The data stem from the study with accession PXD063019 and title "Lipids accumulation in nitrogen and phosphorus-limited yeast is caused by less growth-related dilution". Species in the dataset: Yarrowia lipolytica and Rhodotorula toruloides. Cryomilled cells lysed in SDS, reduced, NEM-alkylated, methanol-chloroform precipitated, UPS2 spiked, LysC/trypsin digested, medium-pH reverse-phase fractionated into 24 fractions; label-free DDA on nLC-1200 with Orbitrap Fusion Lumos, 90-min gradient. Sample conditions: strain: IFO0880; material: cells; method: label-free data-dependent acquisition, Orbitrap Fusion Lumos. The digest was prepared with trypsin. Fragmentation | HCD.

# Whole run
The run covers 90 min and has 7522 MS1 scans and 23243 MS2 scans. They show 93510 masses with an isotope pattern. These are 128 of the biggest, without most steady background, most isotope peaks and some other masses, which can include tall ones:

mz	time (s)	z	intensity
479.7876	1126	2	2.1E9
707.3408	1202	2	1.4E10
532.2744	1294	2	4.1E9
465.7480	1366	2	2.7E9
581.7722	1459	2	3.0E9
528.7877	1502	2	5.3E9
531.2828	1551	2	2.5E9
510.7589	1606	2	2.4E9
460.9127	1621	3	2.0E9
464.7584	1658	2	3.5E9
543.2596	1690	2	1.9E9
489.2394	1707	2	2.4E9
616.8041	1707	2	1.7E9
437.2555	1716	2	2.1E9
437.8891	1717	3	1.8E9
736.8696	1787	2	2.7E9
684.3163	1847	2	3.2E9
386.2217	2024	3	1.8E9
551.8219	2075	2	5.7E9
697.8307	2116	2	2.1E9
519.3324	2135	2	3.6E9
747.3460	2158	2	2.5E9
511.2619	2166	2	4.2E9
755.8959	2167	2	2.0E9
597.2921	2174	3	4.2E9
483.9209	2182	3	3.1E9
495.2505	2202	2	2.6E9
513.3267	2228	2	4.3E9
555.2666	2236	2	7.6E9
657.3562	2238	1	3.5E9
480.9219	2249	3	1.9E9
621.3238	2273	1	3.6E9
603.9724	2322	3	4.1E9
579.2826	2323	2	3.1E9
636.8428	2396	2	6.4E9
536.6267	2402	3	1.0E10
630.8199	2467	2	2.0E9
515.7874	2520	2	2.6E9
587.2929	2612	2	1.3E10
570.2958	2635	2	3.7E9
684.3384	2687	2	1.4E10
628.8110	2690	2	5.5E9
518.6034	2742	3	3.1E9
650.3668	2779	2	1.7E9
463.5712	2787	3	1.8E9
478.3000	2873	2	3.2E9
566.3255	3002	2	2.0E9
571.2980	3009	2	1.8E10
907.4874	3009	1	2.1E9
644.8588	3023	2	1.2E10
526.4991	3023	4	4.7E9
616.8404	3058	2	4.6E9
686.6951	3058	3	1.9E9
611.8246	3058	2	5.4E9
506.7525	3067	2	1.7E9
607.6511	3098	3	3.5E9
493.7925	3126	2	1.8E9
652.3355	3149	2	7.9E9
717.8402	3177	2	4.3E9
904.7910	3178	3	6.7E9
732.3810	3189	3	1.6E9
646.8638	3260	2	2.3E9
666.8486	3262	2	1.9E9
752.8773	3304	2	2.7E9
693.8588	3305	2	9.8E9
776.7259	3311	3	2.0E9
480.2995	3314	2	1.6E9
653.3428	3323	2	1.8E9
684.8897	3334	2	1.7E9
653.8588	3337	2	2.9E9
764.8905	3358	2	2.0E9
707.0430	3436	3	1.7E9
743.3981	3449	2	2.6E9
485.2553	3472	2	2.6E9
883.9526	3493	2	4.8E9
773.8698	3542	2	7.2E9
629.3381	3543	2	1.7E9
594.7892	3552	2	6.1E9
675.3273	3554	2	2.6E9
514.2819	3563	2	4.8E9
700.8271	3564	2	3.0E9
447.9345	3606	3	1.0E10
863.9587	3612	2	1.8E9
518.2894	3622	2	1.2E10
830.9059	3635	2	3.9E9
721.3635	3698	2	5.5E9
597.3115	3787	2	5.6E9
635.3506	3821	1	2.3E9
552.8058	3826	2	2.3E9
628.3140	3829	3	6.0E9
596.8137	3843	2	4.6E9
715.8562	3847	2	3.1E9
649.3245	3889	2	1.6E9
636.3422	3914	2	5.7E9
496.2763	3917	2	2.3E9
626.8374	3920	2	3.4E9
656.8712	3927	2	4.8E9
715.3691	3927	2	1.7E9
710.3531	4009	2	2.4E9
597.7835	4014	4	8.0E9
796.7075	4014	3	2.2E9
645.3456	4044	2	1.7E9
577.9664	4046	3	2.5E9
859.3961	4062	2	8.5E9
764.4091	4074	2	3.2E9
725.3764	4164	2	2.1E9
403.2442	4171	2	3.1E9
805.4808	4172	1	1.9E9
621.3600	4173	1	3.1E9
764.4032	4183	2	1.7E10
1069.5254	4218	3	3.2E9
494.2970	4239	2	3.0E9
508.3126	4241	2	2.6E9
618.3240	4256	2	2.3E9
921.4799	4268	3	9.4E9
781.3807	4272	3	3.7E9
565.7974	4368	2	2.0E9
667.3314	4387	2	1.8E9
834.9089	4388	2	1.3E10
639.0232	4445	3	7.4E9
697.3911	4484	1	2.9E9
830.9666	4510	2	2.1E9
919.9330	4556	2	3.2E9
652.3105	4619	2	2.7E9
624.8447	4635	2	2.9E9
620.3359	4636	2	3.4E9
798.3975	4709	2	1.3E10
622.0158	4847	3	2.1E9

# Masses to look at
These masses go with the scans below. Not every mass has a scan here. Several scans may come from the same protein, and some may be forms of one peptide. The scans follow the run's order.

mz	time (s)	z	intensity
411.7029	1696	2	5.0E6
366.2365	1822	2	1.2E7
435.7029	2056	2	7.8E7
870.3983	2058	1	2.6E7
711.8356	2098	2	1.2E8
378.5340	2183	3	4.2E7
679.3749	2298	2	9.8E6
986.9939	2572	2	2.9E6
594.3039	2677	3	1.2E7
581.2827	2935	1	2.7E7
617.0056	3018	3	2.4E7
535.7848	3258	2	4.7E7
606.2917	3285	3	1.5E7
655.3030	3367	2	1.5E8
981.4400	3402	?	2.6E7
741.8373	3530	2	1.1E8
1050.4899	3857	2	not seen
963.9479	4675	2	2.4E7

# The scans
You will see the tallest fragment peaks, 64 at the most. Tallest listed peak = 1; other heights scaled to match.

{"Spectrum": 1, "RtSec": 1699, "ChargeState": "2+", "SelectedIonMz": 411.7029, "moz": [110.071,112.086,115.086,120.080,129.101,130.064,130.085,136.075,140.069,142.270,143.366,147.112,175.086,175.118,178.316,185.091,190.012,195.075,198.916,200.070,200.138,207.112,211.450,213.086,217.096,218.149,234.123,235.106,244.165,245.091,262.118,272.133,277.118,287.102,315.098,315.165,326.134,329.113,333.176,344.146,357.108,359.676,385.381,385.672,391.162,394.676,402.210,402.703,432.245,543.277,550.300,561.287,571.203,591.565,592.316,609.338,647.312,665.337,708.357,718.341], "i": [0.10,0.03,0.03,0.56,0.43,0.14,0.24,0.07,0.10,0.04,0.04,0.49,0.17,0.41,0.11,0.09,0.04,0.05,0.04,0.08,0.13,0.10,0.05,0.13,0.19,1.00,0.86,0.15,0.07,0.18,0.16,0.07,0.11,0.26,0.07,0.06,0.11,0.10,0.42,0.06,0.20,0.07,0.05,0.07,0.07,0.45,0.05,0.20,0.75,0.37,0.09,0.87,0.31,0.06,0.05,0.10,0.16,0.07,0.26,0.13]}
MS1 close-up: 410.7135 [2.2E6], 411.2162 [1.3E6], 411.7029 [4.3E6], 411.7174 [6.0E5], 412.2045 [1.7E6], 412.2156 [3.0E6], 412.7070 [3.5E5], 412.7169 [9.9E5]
Identified fragments:
120.080 F immonium
129.101 y1-H2O
130.085 y1-NH3
147.112 y1
200.138 y2-H2O
218.149 y2
234.123 a2
245.091 b2-NH3
262.118 b2
277.118 int(FE)
315.165 y3-H2O
326.134 int(EVD-H2O)
333.176 y3
344.146 int(EVD)
391.162 b3
402.703 precursor-H2O++
432.245 y4
543.277 y5-H2O
561.287 y5
708.357 y6
Top hit: NFEVDAK (99%)

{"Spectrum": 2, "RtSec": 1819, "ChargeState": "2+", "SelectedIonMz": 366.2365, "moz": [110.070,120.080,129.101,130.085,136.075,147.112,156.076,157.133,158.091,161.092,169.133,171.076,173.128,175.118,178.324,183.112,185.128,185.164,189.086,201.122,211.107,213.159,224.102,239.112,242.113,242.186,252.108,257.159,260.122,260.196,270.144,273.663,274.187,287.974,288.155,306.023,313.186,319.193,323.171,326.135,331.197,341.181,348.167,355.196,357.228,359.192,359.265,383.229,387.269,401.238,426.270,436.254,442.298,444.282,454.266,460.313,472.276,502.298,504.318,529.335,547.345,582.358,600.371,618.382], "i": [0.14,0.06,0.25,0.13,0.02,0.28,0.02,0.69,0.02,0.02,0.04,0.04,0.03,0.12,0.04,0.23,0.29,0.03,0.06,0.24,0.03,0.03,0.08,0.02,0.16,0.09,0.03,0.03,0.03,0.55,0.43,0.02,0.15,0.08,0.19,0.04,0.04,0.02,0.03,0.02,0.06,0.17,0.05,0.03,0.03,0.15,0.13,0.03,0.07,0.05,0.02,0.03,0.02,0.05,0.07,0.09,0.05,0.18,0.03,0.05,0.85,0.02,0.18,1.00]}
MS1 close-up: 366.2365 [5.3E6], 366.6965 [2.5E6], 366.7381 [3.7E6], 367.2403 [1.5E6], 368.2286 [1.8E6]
Identified fragments:
129.101 y1-H2O
130.085 y1-NH3
147.112 y1
157.133 a2
161.092 int(ST-CO)
171.076 int(ST-H2O)
173.128 int(TV-CO)
183.112 int(TV-H2O)
185.128 b2
185.164 int(VL-CO)
189.086 int(ST)
201.122 int(TV)
213.159 int(VL)
242.113 int(AST-H2O)
242.186 y2-H2O
260.122 int(AST)
260.196 y2
270.144 int(STV-H2O)
288.155 int(STV)
355.196 b4-H2O
357.228 precursor-H2O++
359.192 int(ASTV)
359.265 y3
401.238 int(STVL)
442.298 y4-H2O
444.282 a5
454.266 b5-H2O
460.313 y4
472.276 b5
529.335 y5-H2O
547.345 y5
600.371 y6-H2O
618.382 y6
Top hit: LASTVLK (95%)

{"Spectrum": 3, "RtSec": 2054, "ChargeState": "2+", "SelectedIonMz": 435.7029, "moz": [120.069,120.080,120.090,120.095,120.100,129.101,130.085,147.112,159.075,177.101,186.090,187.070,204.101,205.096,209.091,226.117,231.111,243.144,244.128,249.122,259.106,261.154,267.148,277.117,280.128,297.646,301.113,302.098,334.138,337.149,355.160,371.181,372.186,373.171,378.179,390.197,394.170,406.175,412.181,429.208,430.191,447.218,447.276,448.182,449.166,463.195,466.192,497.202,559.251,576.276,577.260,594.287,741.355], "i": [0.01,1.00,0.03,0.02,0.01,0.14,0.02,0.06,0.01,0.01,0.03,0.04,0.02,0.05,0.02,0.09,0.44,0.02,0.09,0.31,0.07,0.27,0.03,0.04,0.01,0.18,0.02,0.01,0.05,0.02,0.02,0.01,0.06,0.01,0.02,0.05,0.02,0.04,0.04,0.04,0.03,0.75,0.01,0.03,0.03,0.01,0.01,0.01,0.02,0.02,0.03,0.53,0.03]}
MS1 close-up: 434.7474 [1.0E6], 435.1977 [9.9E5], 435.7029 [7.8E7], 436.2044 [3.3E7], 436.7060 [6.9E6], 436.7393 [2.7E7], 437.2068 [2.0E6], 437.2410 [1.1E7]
Identified fragments:
120.080 F immonium
129.101 y1-H2O
130.085 y1-NH3
147.112 y1
159.075 int(GE-CO)
177.101 int(FG-CO)
187.070 int(GE)
205.096 int(FG)
243.144 y2-H2O
244.128 y2-NH3
249.122 a2
259.106 b2-H2O
261.154 y2
277.117 b2
297.646 y5++
301.113 int(GEN)
334.138 int(FGE)
371.181 y6++
372.186 y3-H2O
373.171 y3-NH3
390.197 y3
406.175 b3-H2O
429.208 y4-H2O
430.191 y4-NH3
447.218 y4
448.182 int(FGEN)
463.195 b4-H2O
576.276 y5-H2O
577.260 y5-NH3
594.287 y5
741.355 y6
Top hit: EFFGENK (99%)

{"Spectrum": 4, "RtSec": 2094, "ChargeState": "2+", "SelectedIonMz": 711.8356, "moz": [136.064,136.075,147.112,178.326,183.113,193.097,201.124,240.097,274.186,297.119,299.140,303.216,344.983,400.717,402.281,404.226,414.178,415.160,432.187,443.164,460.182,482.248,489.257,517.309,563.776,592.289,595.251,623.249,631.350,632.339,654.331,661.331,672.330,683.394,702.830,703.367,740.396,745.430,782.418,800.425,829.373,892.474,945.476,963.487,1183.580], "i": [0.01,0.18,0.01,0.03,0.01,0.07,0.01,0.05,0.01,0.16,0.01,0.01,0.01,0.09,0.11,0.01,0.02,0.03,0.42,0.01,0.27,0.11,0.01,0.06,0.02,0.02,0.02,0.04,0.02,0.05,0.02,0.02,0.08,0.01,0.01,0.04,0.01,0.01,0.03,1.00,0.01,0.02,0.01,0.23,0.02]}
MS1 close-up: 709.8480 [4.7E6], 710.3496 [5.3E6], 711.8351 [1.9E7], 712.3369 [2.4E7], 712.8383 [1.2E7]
Identified fragments:
136.075 Y immonium
147.112 y1
240.097 b2
297.119 b3
303.216 y2
400.717 y7++
402.281 y3
432.187 a4
460.182 b4
482.248 y8++
517.309 y4
563.776 y9++
592.289 y10++
595.251 a5
623.249 b5
632.339 y5
702.830 precursor-H2O++
703.367 y6
782.418 y7-H2O
800.425 y7
945.476 y8-H2O
963.487 y8
1183.580 y10
Top hit: (-18.01)-EQGYYPADDVRK (75%)

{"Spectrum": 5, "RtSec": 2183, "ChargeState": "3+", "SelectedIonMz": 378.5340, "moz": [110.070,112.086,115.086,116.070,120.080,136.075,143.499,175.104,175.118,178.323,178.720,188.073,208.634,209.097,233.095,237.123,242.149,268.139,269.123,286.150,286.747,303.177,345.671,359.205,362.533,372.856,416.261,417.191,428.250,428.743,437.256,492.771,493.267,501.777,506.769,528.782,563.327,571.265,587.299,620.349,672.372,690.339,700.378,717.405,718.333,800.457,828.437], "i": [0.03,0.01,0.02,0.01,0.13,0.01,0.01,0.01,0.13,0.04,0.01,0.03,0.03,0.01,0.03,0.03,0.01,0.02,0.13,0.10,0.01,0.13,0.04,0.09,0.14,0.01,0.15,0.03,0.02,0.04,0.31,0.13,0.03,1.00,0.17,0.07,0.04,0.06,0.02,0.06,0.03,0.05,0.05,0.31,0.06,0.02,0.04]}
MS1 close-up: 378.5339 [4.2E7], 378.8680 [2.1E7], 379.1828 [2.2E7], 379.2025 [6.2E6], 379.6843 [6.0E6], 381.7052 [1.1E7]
Identified fragments:
112.086 R-NH3 immonium
120.080 F immonium
175.118 y1
208.634 y3++
209.097 b3++
233.095 a2
242.149 int(LQ)
286.150 y2-NH3
303.177 y2
359.205 y6++
372.856 precursor-NH3+++
416.261 y3
417.191 b3
428.743 y7-NH3++
437.256 y7++
492.771 y8-H2O++
493.267 y8-NH3++
501.777 y8++
563.327 y4
571.265 b5
620.349 y5
690.339 a6
700.378 y6-NH3
717.405 y6
718.333 b6
Top hit: MERPGFLQR (99%)

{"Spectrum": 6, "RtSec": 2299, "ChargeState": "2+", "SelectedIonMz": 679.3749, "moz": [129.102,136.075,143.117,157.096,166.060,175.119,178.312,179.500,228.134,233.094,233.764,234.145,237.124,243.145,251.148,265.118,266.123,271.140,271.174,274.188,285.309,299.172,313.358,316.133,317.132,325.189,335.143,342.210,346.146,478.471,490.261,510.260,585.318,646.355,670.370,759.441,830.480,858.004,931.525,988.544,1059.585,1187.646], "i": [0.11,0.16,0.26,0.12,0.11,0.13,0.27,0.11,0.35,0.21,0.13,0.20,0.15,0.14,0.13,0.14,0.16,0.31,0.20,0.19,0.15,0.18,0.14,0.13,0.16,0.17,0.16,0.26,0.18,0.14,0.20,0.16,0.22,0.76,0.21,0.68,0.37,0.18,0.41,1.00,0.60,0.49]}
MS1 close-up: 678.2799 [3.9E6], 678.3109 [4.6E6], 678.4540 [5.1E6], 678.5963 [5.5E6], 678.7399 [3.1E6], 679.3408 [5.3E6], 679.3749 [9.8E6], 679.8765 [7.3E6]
Identified fragments:
129.102 y1-H2O
143.117 a2
157.096 int(VG)
228.134 b3
234.145 y2
271.140 int(GVN)
299.172 b4
490.261 y5
510.260 b7-H2O
585.318 y14-H2O++
646.355 y7
670.370 precursor-H2O++
759.441 y8
830.480 y9
931.525 y10
988.544 y11
1059.585 y12
1187.646 y14
Top hit: AVGAAGTALGVNAASK (99%)

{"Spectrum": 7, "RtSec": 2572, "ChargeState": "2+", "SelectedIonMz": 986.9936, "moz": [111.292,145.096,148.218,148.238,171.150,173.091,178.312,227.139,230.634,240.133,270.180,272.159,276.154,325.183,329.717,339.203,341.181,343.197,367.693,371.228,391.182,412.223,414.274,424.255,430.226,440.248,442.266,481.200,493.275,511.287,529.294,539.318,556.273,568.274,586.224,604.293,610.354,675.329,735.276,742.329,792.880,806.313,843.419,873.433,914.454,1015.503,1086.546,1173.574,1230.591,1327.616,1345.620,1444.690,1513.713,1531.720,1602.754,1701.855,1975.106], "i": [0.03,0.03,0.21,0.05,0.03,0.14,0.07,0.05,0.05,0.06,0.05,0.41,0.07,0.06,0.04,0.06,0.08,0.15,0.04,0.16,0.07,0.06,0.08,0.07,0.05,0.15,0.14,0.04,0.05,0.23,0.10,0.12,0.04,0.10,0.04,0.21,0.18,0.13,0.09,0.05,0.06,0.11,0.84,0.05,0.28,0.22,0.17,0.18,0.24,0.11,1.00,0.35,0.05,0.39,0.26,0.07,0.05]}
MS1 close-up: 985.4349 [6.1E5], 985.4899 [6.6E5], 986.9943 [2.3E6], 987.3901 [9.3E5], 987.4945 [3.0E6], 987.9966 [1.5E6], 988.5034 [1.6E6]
Identified fragments:
145.096 a2
173.091 b2
240.133 int(APA)
270.180 int(AVV)
272.159 b3
276.154 y2
341.181 int(ATAP)
371.228 b4
391.182 y3
424.255 b5-H2O
442.266 b5
511.287 b6-H2O
529.294 b6
604.293 y6
610.354 b7-H2O
675.329 y7
792.880 y18-H2O++
843.419 y9
914.454 y10
1015.503 y11
1086.546 y12
1173.574 y13
1230.591 y14
1327.616 y15-H2O
1345.620 y15
1444.690 y16
1513.713 y17-H2O
1531.720 y17
1602.754 y18
Top hit: TAVVASVDGSATAPAAGGVDEK (99%)

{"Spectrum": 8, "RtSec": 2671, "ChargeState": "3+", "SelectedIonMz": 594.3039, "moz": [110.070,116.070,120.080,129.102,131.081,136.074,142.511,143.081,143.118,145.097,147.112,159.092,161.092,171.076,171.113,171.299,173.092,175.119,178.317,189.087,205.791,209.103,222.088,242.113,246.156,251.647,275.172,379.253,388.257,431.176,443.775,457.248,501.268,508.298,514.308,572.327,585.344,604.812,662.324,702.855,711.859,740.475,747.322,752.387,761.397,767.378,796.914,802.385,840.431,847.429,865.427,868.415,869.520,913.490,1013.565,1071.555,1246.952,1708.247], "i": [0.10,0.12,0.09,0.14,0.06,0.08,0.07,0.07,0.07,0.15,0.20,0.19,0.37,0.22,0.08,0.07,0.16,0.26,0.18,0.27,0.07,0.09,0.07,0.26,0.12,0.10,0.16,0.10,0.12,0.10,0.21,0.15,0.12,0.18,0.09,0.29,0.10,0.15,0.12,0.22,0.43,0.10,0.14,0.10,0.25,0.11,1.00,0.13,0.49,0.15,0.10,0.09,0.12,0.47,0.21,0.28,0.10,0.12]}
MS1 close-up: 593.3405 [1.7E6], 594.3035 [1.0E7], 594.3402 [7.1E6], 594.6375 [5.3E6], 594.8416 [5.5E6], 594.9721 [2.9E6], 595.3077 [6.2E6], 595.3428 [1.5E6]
Identified fragments:
110.070 H immonium
129.102 y1-H2O
143.118 int(AV-CO)
147.112 y1
159.092 W immonium
161.092 a2
171.076 b2-H2O
171.113 int(AV)
189.087 b2
242.113 b3-H2O
275.172 y3
388.257 y4
457.248 y8++
604.812 y11++
662.324 y12++
702.855 y13-H2O++
711.859 y13++
752.387 y14-H2O++
761.397 y14++
767.378 b8
796.914 y15++
840.431 y16++
868.415 b9
913.490 y8
1071.555 y10
Top hit: TSAVVDHGTPNQWIGAK (99%)

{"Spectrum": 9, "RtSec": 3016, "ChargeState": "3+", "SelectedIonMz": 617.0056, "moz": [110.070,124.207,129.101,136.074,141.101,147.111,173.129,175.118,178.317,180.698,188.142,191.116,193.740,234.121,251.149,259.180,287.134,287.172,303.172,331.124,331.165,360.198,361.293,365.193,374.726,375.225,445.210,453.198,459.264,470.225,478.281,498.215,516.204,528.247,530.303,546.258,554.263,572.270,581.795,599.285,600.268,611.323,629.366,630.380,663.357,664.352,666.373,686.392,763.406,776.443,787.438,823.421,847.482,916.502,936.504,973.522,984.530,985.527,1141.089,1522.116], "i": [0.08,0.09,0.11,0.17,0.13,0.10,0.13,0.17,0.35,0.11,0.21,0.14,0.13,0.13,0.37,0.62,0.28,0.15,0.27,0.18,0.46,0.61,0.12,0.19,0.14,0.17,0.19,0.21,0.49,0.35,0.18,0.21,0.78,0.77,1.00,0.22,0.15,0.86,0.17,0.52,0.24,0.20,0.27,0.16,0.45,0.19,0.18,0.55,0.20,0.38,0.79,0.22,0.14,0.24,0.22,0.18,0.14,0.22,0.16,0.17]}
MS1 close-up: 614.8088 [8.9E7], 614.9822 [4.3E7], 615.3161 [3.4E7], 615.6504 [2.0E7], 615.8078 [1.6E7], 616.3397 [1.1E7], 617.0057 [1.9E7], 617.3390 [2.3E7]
Identified fragments:
110.070 H immonium
175.118 y1
251.149 b2
287.134 int(ASGA)
303.172 y3
360.198 y4
365.193 b3
459.264 y5
478.281 b4
530.303 y6
611.323 precursor-NH3+++
629.366 y7
663.357 b7
686.392 y8
776.443 b8
787.438 y9
847.482 b9
916.502 b10-H2O
973.522 b11-H2O
984.530 y12-H2O
Top hit: LHNIAGGLASGATGVAVGAGR (65%); LHNLAGGLASGATGVAVGAGR (35%)
Leucine and isoleucine cannot be told apart here.

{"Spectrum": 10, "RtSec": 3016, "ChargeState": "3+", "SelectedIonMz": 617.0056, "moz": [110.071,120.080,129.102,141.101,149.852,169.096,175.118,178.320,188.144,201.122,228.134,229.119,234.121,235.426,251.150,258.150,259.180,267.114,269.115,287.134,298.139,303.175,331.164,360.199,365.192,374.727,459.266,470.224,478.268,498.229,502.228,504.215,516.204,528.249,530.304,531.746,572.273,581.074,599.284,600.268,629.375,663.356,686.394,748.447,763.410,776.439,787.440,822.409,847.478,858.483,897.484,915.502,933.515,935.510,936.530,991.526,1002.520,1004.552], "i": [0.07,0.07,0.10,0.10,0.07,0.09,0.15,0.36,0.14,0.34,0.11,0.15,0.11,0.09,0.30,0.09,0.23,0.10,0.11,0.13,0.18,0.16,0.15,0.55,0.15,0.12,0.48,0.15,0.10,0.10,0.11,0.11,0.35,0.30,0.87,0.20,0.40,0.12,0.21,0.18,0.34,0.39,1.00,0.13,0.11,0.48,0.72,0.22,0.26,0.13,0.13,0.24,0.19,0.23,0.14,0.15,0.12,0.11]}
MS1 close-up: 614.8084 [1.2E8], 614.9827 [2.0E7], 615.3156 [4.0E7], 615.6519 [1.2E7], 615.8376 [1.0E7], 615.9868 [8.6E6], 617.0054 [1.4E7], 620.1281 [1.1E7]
Identified fragments:
110.071 H immonium
175.118 y1
228.134 int(NI)
251.150 b2
287.134 int(ASGA)
303.175 y3
360.199 y4
365.192 b3
459.266 y5
478.268 b4
530.304 y6
629.375 y7
663.356 b7
686.394 y8
748.447 a8
776.439 b8
787.440 y9
847.478 b9
858.483 y10
897.484 y11-H2O
915.502 y11
991.526 b11
1002.520 y12
Top hit: LHNIAGGLASGATGVAVGAGR (65%); LHNLAGGLASGATGVAVGAGR (35%)
Leucine and isoleucine cannot be told apart here.

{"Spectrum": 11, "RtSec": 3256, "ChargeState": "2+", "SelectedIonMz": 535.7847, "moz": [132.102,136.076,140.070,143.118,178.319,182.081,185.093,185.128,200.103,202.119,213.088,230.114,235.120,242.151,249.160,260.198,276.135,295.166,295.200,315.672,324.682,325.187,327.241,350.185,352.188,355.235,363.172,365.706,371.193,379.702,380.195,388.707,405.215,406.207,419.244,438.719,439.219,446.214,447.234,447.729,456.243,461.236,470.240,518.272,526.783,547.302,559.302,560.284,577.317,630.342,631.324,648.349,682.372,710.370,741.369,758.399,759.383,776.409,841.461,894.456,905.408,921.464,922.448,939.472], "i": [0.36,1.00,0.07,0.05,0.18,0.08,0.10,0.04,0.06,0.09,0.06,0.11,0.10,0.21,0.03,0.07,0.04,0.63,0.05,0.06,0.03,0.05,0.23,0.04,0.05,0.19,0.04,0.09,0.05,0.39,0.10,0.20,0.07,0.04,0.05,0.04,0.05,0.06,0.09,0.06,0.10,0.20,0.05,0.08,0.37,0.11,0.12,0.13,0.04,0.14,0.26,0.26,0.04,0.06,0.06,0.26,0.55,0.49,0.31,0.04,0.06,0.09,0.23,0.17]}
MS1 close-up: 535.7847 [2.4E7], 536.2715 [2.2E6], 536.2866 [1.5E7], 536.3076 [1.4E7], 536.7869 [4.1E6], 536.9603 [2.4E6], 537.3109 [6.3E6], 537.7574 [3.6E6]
Identified fragments:
132.102 y1
136.076 Y immonium
185.128 int(LA)
200.103 int(AQ)
202.119 a2
213.088 b2-NH3
230.114 b2
235.120 int(PH)
295.166 y2
315.672 b6-H2O++
324.682 b6++
379.702 b7-H2O++
380.195 b7-NH3++
388.707 b7++
405.215 y3-H2O
419.244 int(PHLA)
446.214 b4-H2O
461.236 b8-H2O++
470.240 b8++
526.783 precursor-H2O++
547.302 int(PHLAQ)
559.302 b5-H2O
560.284 b5-NH3
577.317 b5
630.342 b6-H2O
631.324 b6-NH3
648.349 b6
710.370 int(PHLAQY)
758.399 b7-H2O
759.383 b7-NH3
776.409 b7
841.461 y7
921.464 b8-H2O
922.448 b8-NH3
939.472 b8
Top hit: QTPHLAQYL (98%)

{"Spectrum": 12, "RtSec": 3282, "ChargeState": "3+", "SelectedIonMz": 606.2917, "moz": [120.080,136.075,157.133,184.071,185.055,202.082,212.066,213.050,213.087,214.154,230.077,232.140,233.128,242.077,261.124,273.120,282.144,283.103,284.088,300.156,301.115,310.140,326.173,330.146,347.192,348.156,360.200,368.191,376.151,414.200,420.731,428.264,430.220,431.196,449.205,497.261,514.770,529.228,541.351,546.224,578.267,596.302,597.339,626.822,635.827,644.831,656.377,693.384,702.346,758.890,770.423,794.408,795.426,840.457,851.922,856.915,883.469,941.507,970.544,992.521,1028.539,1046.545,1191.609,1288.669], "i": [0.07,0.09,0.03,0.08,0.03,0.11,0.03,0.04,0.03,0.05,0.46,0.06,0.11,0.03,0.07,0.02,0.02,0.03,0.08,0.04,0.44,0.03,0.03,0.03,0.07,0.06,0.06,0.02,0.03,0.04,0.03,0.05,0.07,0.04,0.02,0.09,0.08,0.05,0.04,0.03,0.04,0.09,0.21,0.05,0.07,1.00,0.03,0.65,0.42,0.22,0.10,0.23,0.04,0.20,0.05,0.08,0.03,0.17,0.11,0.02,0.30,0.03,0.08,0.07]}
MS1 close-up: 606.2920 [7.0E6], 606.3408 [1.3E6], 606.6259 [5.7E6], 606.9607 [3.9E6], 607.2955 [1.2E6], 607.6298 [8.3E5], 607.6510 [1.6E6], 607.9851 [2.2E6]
Identified fragments:
120.080 F immonium
136.075 Y immonium
202.082 a2
212.066 b2-H2O
213.050 b2-NH3
213.087 int(DP)
230.077 b2
232.140 y2
233.128 int(PY-CO)
261.124 int(PY)
273.120 a3
283.103 b3-H2O
284.088 b3-NH3
300.156 int(DAL)
301.115 b3
326.173 int(LDP)
330.146 int(PYS-H2O)
347.192 y6++
348.156 int(PYS)
360.200 y3
376.151 int(DPY)
414.200 b4
420.731 y7++
449.205 int(PYST)
497.261 y4
514.770 y9++
529.228 b5
596.302 y10++
635.827 y11-H2O++
644.831 y11++
693.384 y6
702.346 y12++
758.890 y13++
794.408 y14++
840.457 y7
851.922 y15++
941.507 y8
1028.539 y9
1191.609 y10
1288.669 y11
Top hit: NDALDPYSTFPVHQGR (99%)

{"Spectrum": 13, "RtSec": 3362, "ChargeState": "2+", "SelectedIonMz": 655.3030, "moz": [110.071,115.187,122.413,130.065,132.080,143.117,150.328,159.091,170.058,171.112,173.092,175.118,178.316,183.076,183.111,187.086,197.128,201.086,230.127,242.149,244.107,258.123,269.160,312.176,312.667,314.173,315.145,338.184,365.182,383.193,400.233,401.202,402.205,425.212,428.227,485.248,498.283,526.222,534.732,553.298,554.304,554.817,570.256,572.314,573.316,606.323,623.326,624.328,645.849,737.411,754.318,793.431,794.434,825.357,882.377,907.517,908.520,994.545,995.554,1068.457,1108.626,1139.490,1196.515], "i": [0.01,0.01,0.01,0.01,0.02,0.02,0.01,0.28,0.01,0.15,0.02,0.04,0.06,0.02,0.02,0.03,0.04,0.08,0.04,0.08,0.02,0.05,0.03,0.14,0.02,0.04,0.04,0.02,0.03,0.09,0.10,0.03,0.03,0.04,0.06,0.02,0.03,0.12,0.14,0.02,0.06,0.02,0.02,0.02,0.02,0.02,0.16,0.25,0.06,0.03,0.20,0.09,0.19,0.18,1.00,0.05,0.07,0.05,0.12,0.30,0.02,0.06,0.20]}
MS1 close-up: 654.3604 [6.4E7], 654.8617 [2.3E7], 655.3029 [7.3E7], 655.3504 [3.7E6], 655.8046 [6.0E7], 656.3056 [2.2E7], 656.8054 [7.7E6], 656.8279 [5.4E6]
Identified fragments:
143.117 a2
159.091 W immonium
171.112 b2
175.118 y1
230.127 int(AW-CO)
242.149 b3
244.107 int(WG)
258.123 int(AW)
315.145 int(GAW)
338.184 y2
400.233 a4
425.212 y3
428.227 b4
485.248 b5
526.222 y8-NH3++
534.732 y8++
570.256 y9++
754.318 y5
825.357 y6
882.377 y7
1068.457 y8
1139.490 y9
1196.515 y10
Top hit: LGAWGAC(+125.05)TSYR (99%)
Probably mixed in: EALSIGIPVDHR, 2+, precursor 653.86. Ions: b2 201.086, y2 312.176, b3 314.173, b4 401.202, y5 623.326, y7 793.431

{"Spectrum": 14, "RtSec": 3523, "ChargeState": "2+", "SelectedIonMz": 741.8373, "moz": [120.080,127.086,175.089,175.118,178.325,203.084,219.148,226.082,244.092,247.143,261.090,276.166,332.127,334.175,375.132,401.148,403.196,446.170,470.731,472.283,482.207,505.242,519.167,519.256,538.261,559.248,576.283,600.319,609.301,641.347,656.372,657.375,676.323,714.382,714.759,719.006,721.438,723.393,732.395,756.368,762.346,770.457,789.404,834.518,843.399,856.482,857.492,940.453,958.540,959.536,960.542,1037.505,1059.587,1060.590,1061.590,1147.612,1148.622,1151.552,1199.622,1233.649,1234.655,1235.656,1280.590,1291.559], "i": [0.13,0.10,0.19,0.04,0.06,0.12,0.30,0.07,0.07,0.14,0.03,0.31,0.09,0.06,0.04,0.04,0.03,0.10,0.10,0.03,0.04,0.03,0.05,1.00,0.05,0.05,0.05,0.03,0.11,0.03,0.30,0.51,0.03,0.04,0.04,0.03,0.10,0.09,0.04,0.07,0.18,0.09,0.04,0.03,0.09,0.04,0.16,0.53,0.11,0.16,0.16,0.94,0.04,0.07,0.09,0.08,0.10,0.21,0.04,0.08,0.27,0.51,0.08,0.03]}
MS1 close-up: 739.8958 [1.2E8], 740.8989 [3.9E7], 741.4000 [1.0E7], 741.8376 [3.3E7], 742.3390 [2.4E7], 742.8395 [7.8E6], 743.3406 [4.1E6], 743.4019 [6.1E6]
Identified fragments:
120.080 F immonium
175.089 a2
175.118 y1
203.084 b2
226.082 int(EN-H2O)
244.092 int(EN)
261.090 int(ME)
276.166 y2
332.127 b3
375.132 int(MEN)
403.196 int(PSFA)
446.170 b4
470.731 y8++
519.256 y9++
538.261 y4
576.283 y10++
609.301 y5
756.368 y6
843.399 y7
940.453 y8
1037.505 y9
1151.552 y10
1280.590 y11
Top hit: AMENPPSFAFDTR (99%)

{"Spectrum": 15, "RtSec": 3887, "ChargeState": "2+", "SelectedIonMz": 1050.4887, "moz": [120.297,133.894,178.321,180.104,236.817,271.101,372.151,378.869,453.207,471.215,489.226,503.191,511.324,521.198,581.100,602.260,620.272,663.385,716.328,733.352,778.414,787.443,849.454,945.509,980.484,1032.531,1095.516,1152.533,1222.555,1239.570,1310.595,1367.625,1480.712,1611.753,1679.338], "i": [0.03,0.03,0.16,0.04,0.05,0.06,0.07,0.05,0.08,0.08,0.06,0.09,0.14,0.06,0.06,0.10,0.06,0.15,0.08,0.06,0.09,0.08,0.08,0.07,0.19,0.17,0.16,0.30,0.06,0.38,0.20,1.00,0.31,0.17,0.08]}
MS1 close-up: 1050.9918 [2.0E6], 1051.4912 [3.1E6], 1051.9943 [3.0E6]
Identified fragments:
471.215 b5-H2O
489.226 b5
602.260 b6-H2O
620.272 b6
663.385 y5
716.328 b7-NH3
733.352 b7
778.414 y6
849.454 y7
980.484 y8
1095.516 y9
1152.533 y10
1222.555 y11-NH3
1239.570 y11
1310.595 y12
1367.625 y13
1480.712 y14
1611.753 y15
Top hit: VSNSTMIGASGDMADFQQIK (99%)

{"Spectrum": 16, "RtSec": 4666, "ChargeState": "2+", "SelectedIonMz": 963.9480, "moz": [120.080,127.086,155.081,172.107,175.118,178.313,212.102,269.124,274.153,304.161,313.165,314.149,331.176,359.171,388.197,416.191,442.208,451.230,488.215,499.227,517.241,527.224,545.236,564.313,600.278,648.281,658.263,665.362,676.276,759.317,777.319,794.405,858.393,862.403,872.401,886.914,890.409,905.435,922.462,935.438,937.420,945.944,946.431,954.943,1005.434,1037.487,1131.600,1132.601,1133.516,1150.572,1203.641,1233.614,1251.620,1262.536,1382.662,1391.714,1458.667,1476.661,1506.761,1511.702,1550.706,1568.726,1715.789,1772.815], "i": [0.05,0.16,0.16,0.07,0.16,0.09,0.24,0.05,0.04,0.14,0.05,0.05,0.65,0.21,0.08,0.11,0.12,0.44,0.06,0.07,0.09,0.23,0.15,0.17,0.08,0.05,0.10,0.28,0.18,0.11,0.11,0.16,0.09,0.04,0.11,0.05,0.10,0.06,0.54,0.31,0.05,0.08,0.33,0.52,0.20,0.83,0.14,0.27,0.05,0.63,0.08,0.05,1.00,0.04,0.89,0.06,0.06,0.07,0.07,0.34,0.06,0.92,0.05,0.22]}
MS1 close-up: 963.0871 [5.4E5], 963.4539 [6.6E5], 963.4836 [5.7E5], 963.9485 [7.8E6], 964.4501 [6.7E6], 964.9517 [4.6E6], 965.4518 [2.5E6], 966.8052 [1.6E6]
Identified fragments:
120.080 F immonium
127.086 a2
155.081 b2
175.118 y1
212.102 b3
304.161 y2
331.176 a4
359.171 b4
388.197 a5
416.191 b5
451.230 y3
488.215 int(PGFGE)
517.241 a6
527.224 b6-H2O
545.236 b6
564.313 y4
648.281 a7
658.263 b7-H2O
665.362 y5
676.276 b7
759.317 b8-H2O
777.319 b8
794.405 y6
858.393 y14++
872.401 b9-H2O
886.914 y15++
890.409 b9
905.435 y7-NH3
922.462 y7
935.438 y16++
954.943 precursor-H2O++
1005.434 b10
1037.487 y8
1150.572 y9
1233.614 y10-H2O
1251.620 y10
1262.536 b12
1382.662 y11
1458.667 b14-H2O
1476.661 b14
1511.702 y12
1550.706 y13-H2O
1568.726 y13
1715.789 y14
1772.815 y15
Top hit: GPGFGEMTLDQETIFER (85%); GPGFGEMTIDQETIFER (10%)
Leucine and isoleucine cannot be told apart here.

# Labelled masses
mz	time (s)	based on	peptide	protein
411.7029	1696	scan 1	NFEVDAK	RHTO0S22e02014g1_1 (A0A061BGF8)
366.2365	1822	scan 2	LASTVLK	Ribonuclease H (A0A0K3C651)
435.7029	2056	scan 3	EFFGENK	RHTO0S22e02014g1_1 (A0A061BGF8)
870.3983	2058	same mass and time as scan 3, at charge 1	EFFGENK	RHTO0S22e02014g1_1 (A0A061BGF8)
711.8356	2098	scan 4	(-18.01)-EQGYYPADDVRK (uncertain)	RHTO0S22e02014g1_1 (A0A061BGF8), if the peptide is right
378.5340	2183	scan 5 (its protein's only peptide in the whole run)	MERPGFLQR	RHTO0S02e06458g1_1 (A0A061APV2) (rests on one peptide)
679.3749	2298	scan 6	AVGAAGTALGVNAASK	Threonine/serine exporter-like N-terminal domain-containing protein (A0A2T0AHQ1)
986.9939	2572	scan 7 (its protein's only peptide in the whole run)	TAVVASVDGSATAPAAGGVDEK	BY PROTMAP: gi|472584583|gb|EMS22169.1| integral membrane DUF1751 family protein [Rhodosporidium toruloides NP11] gi|647399311|emb|CDR43895.1| RHTO0S08e07624g1_1 [Rhodosporidium toruloides] (A0A0K3CE05) (rests on one peptide)
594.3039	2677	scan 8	TSAVVDHGTPNQWIGAK	Ribonuclease H (A0A0K3C651)
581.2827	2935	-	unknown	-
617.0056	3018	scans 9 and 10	LHNIAGGLASGATGVAVGAGR (I or L uncertain)	Threonine/serine exporter-like N-terminal domain-containing protein (A0A2T0AHQ1)
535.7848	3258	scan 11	QTPHLAQYL	RHTO0S22e02014g1_1 (A0A061BGF8)
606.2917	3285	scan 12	NDALDPYSTFPVHQGR	Proteasome subunit beta (A0A0K3CDR9)
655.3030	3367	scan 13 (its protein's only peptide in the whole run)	LGAWGAC(+125.05)TSYR	Actin cortical patch SUR7/pH-response regulator PalI family protein (A0A511KJ95) (rests on one peptide)
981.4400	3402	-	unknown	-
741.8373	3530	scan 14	AMENPPSFAFDTR	Ribonuclease H (A0A0K3C651)
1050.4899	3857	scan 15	VSNSTMIGASGDMADFQQIK	Proteasome subunit beta (A0A0K3CDR9)
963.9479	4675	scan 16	GPGFGEMTLDQETIFER	Ribonuclease H (A0A0K3C651)

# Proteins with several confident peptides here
- Scans 1, 3 and 11: 3 peptides of RHTO0S22e02014g1_1 (RHTO0S_22e02014g, A0A061BGF8). These scans cover residues 133-139, 159-165 and 191-199 of its 216 residues. Scan 4 may belong here too.
- Scans 2, 8, 14 and 16: 4 peptides of Ribonuclease H (FGENESH: predicted gene_1.174, A0A0K3C651). These scans cover residues 8-14, 77-89, 468-484 and 493-509 of its 669 residues.
- Scans 6, 9 and 10: 2 peptides of Threonine/serine exporter-like N-terminal domain-containing protein (AAT19DRAFT_8591, A0A2T0AHQ1). These scans cover residues 376-396 and 430-445 of its 1127 residues.
- Scans 12 and 15: 2 peptides of Proteasome subunit beta (FGENESH: predicted gene_2.331, A0A0K3CDR9). These scans cover residues 14-29 and 90-109 of its 275 residues.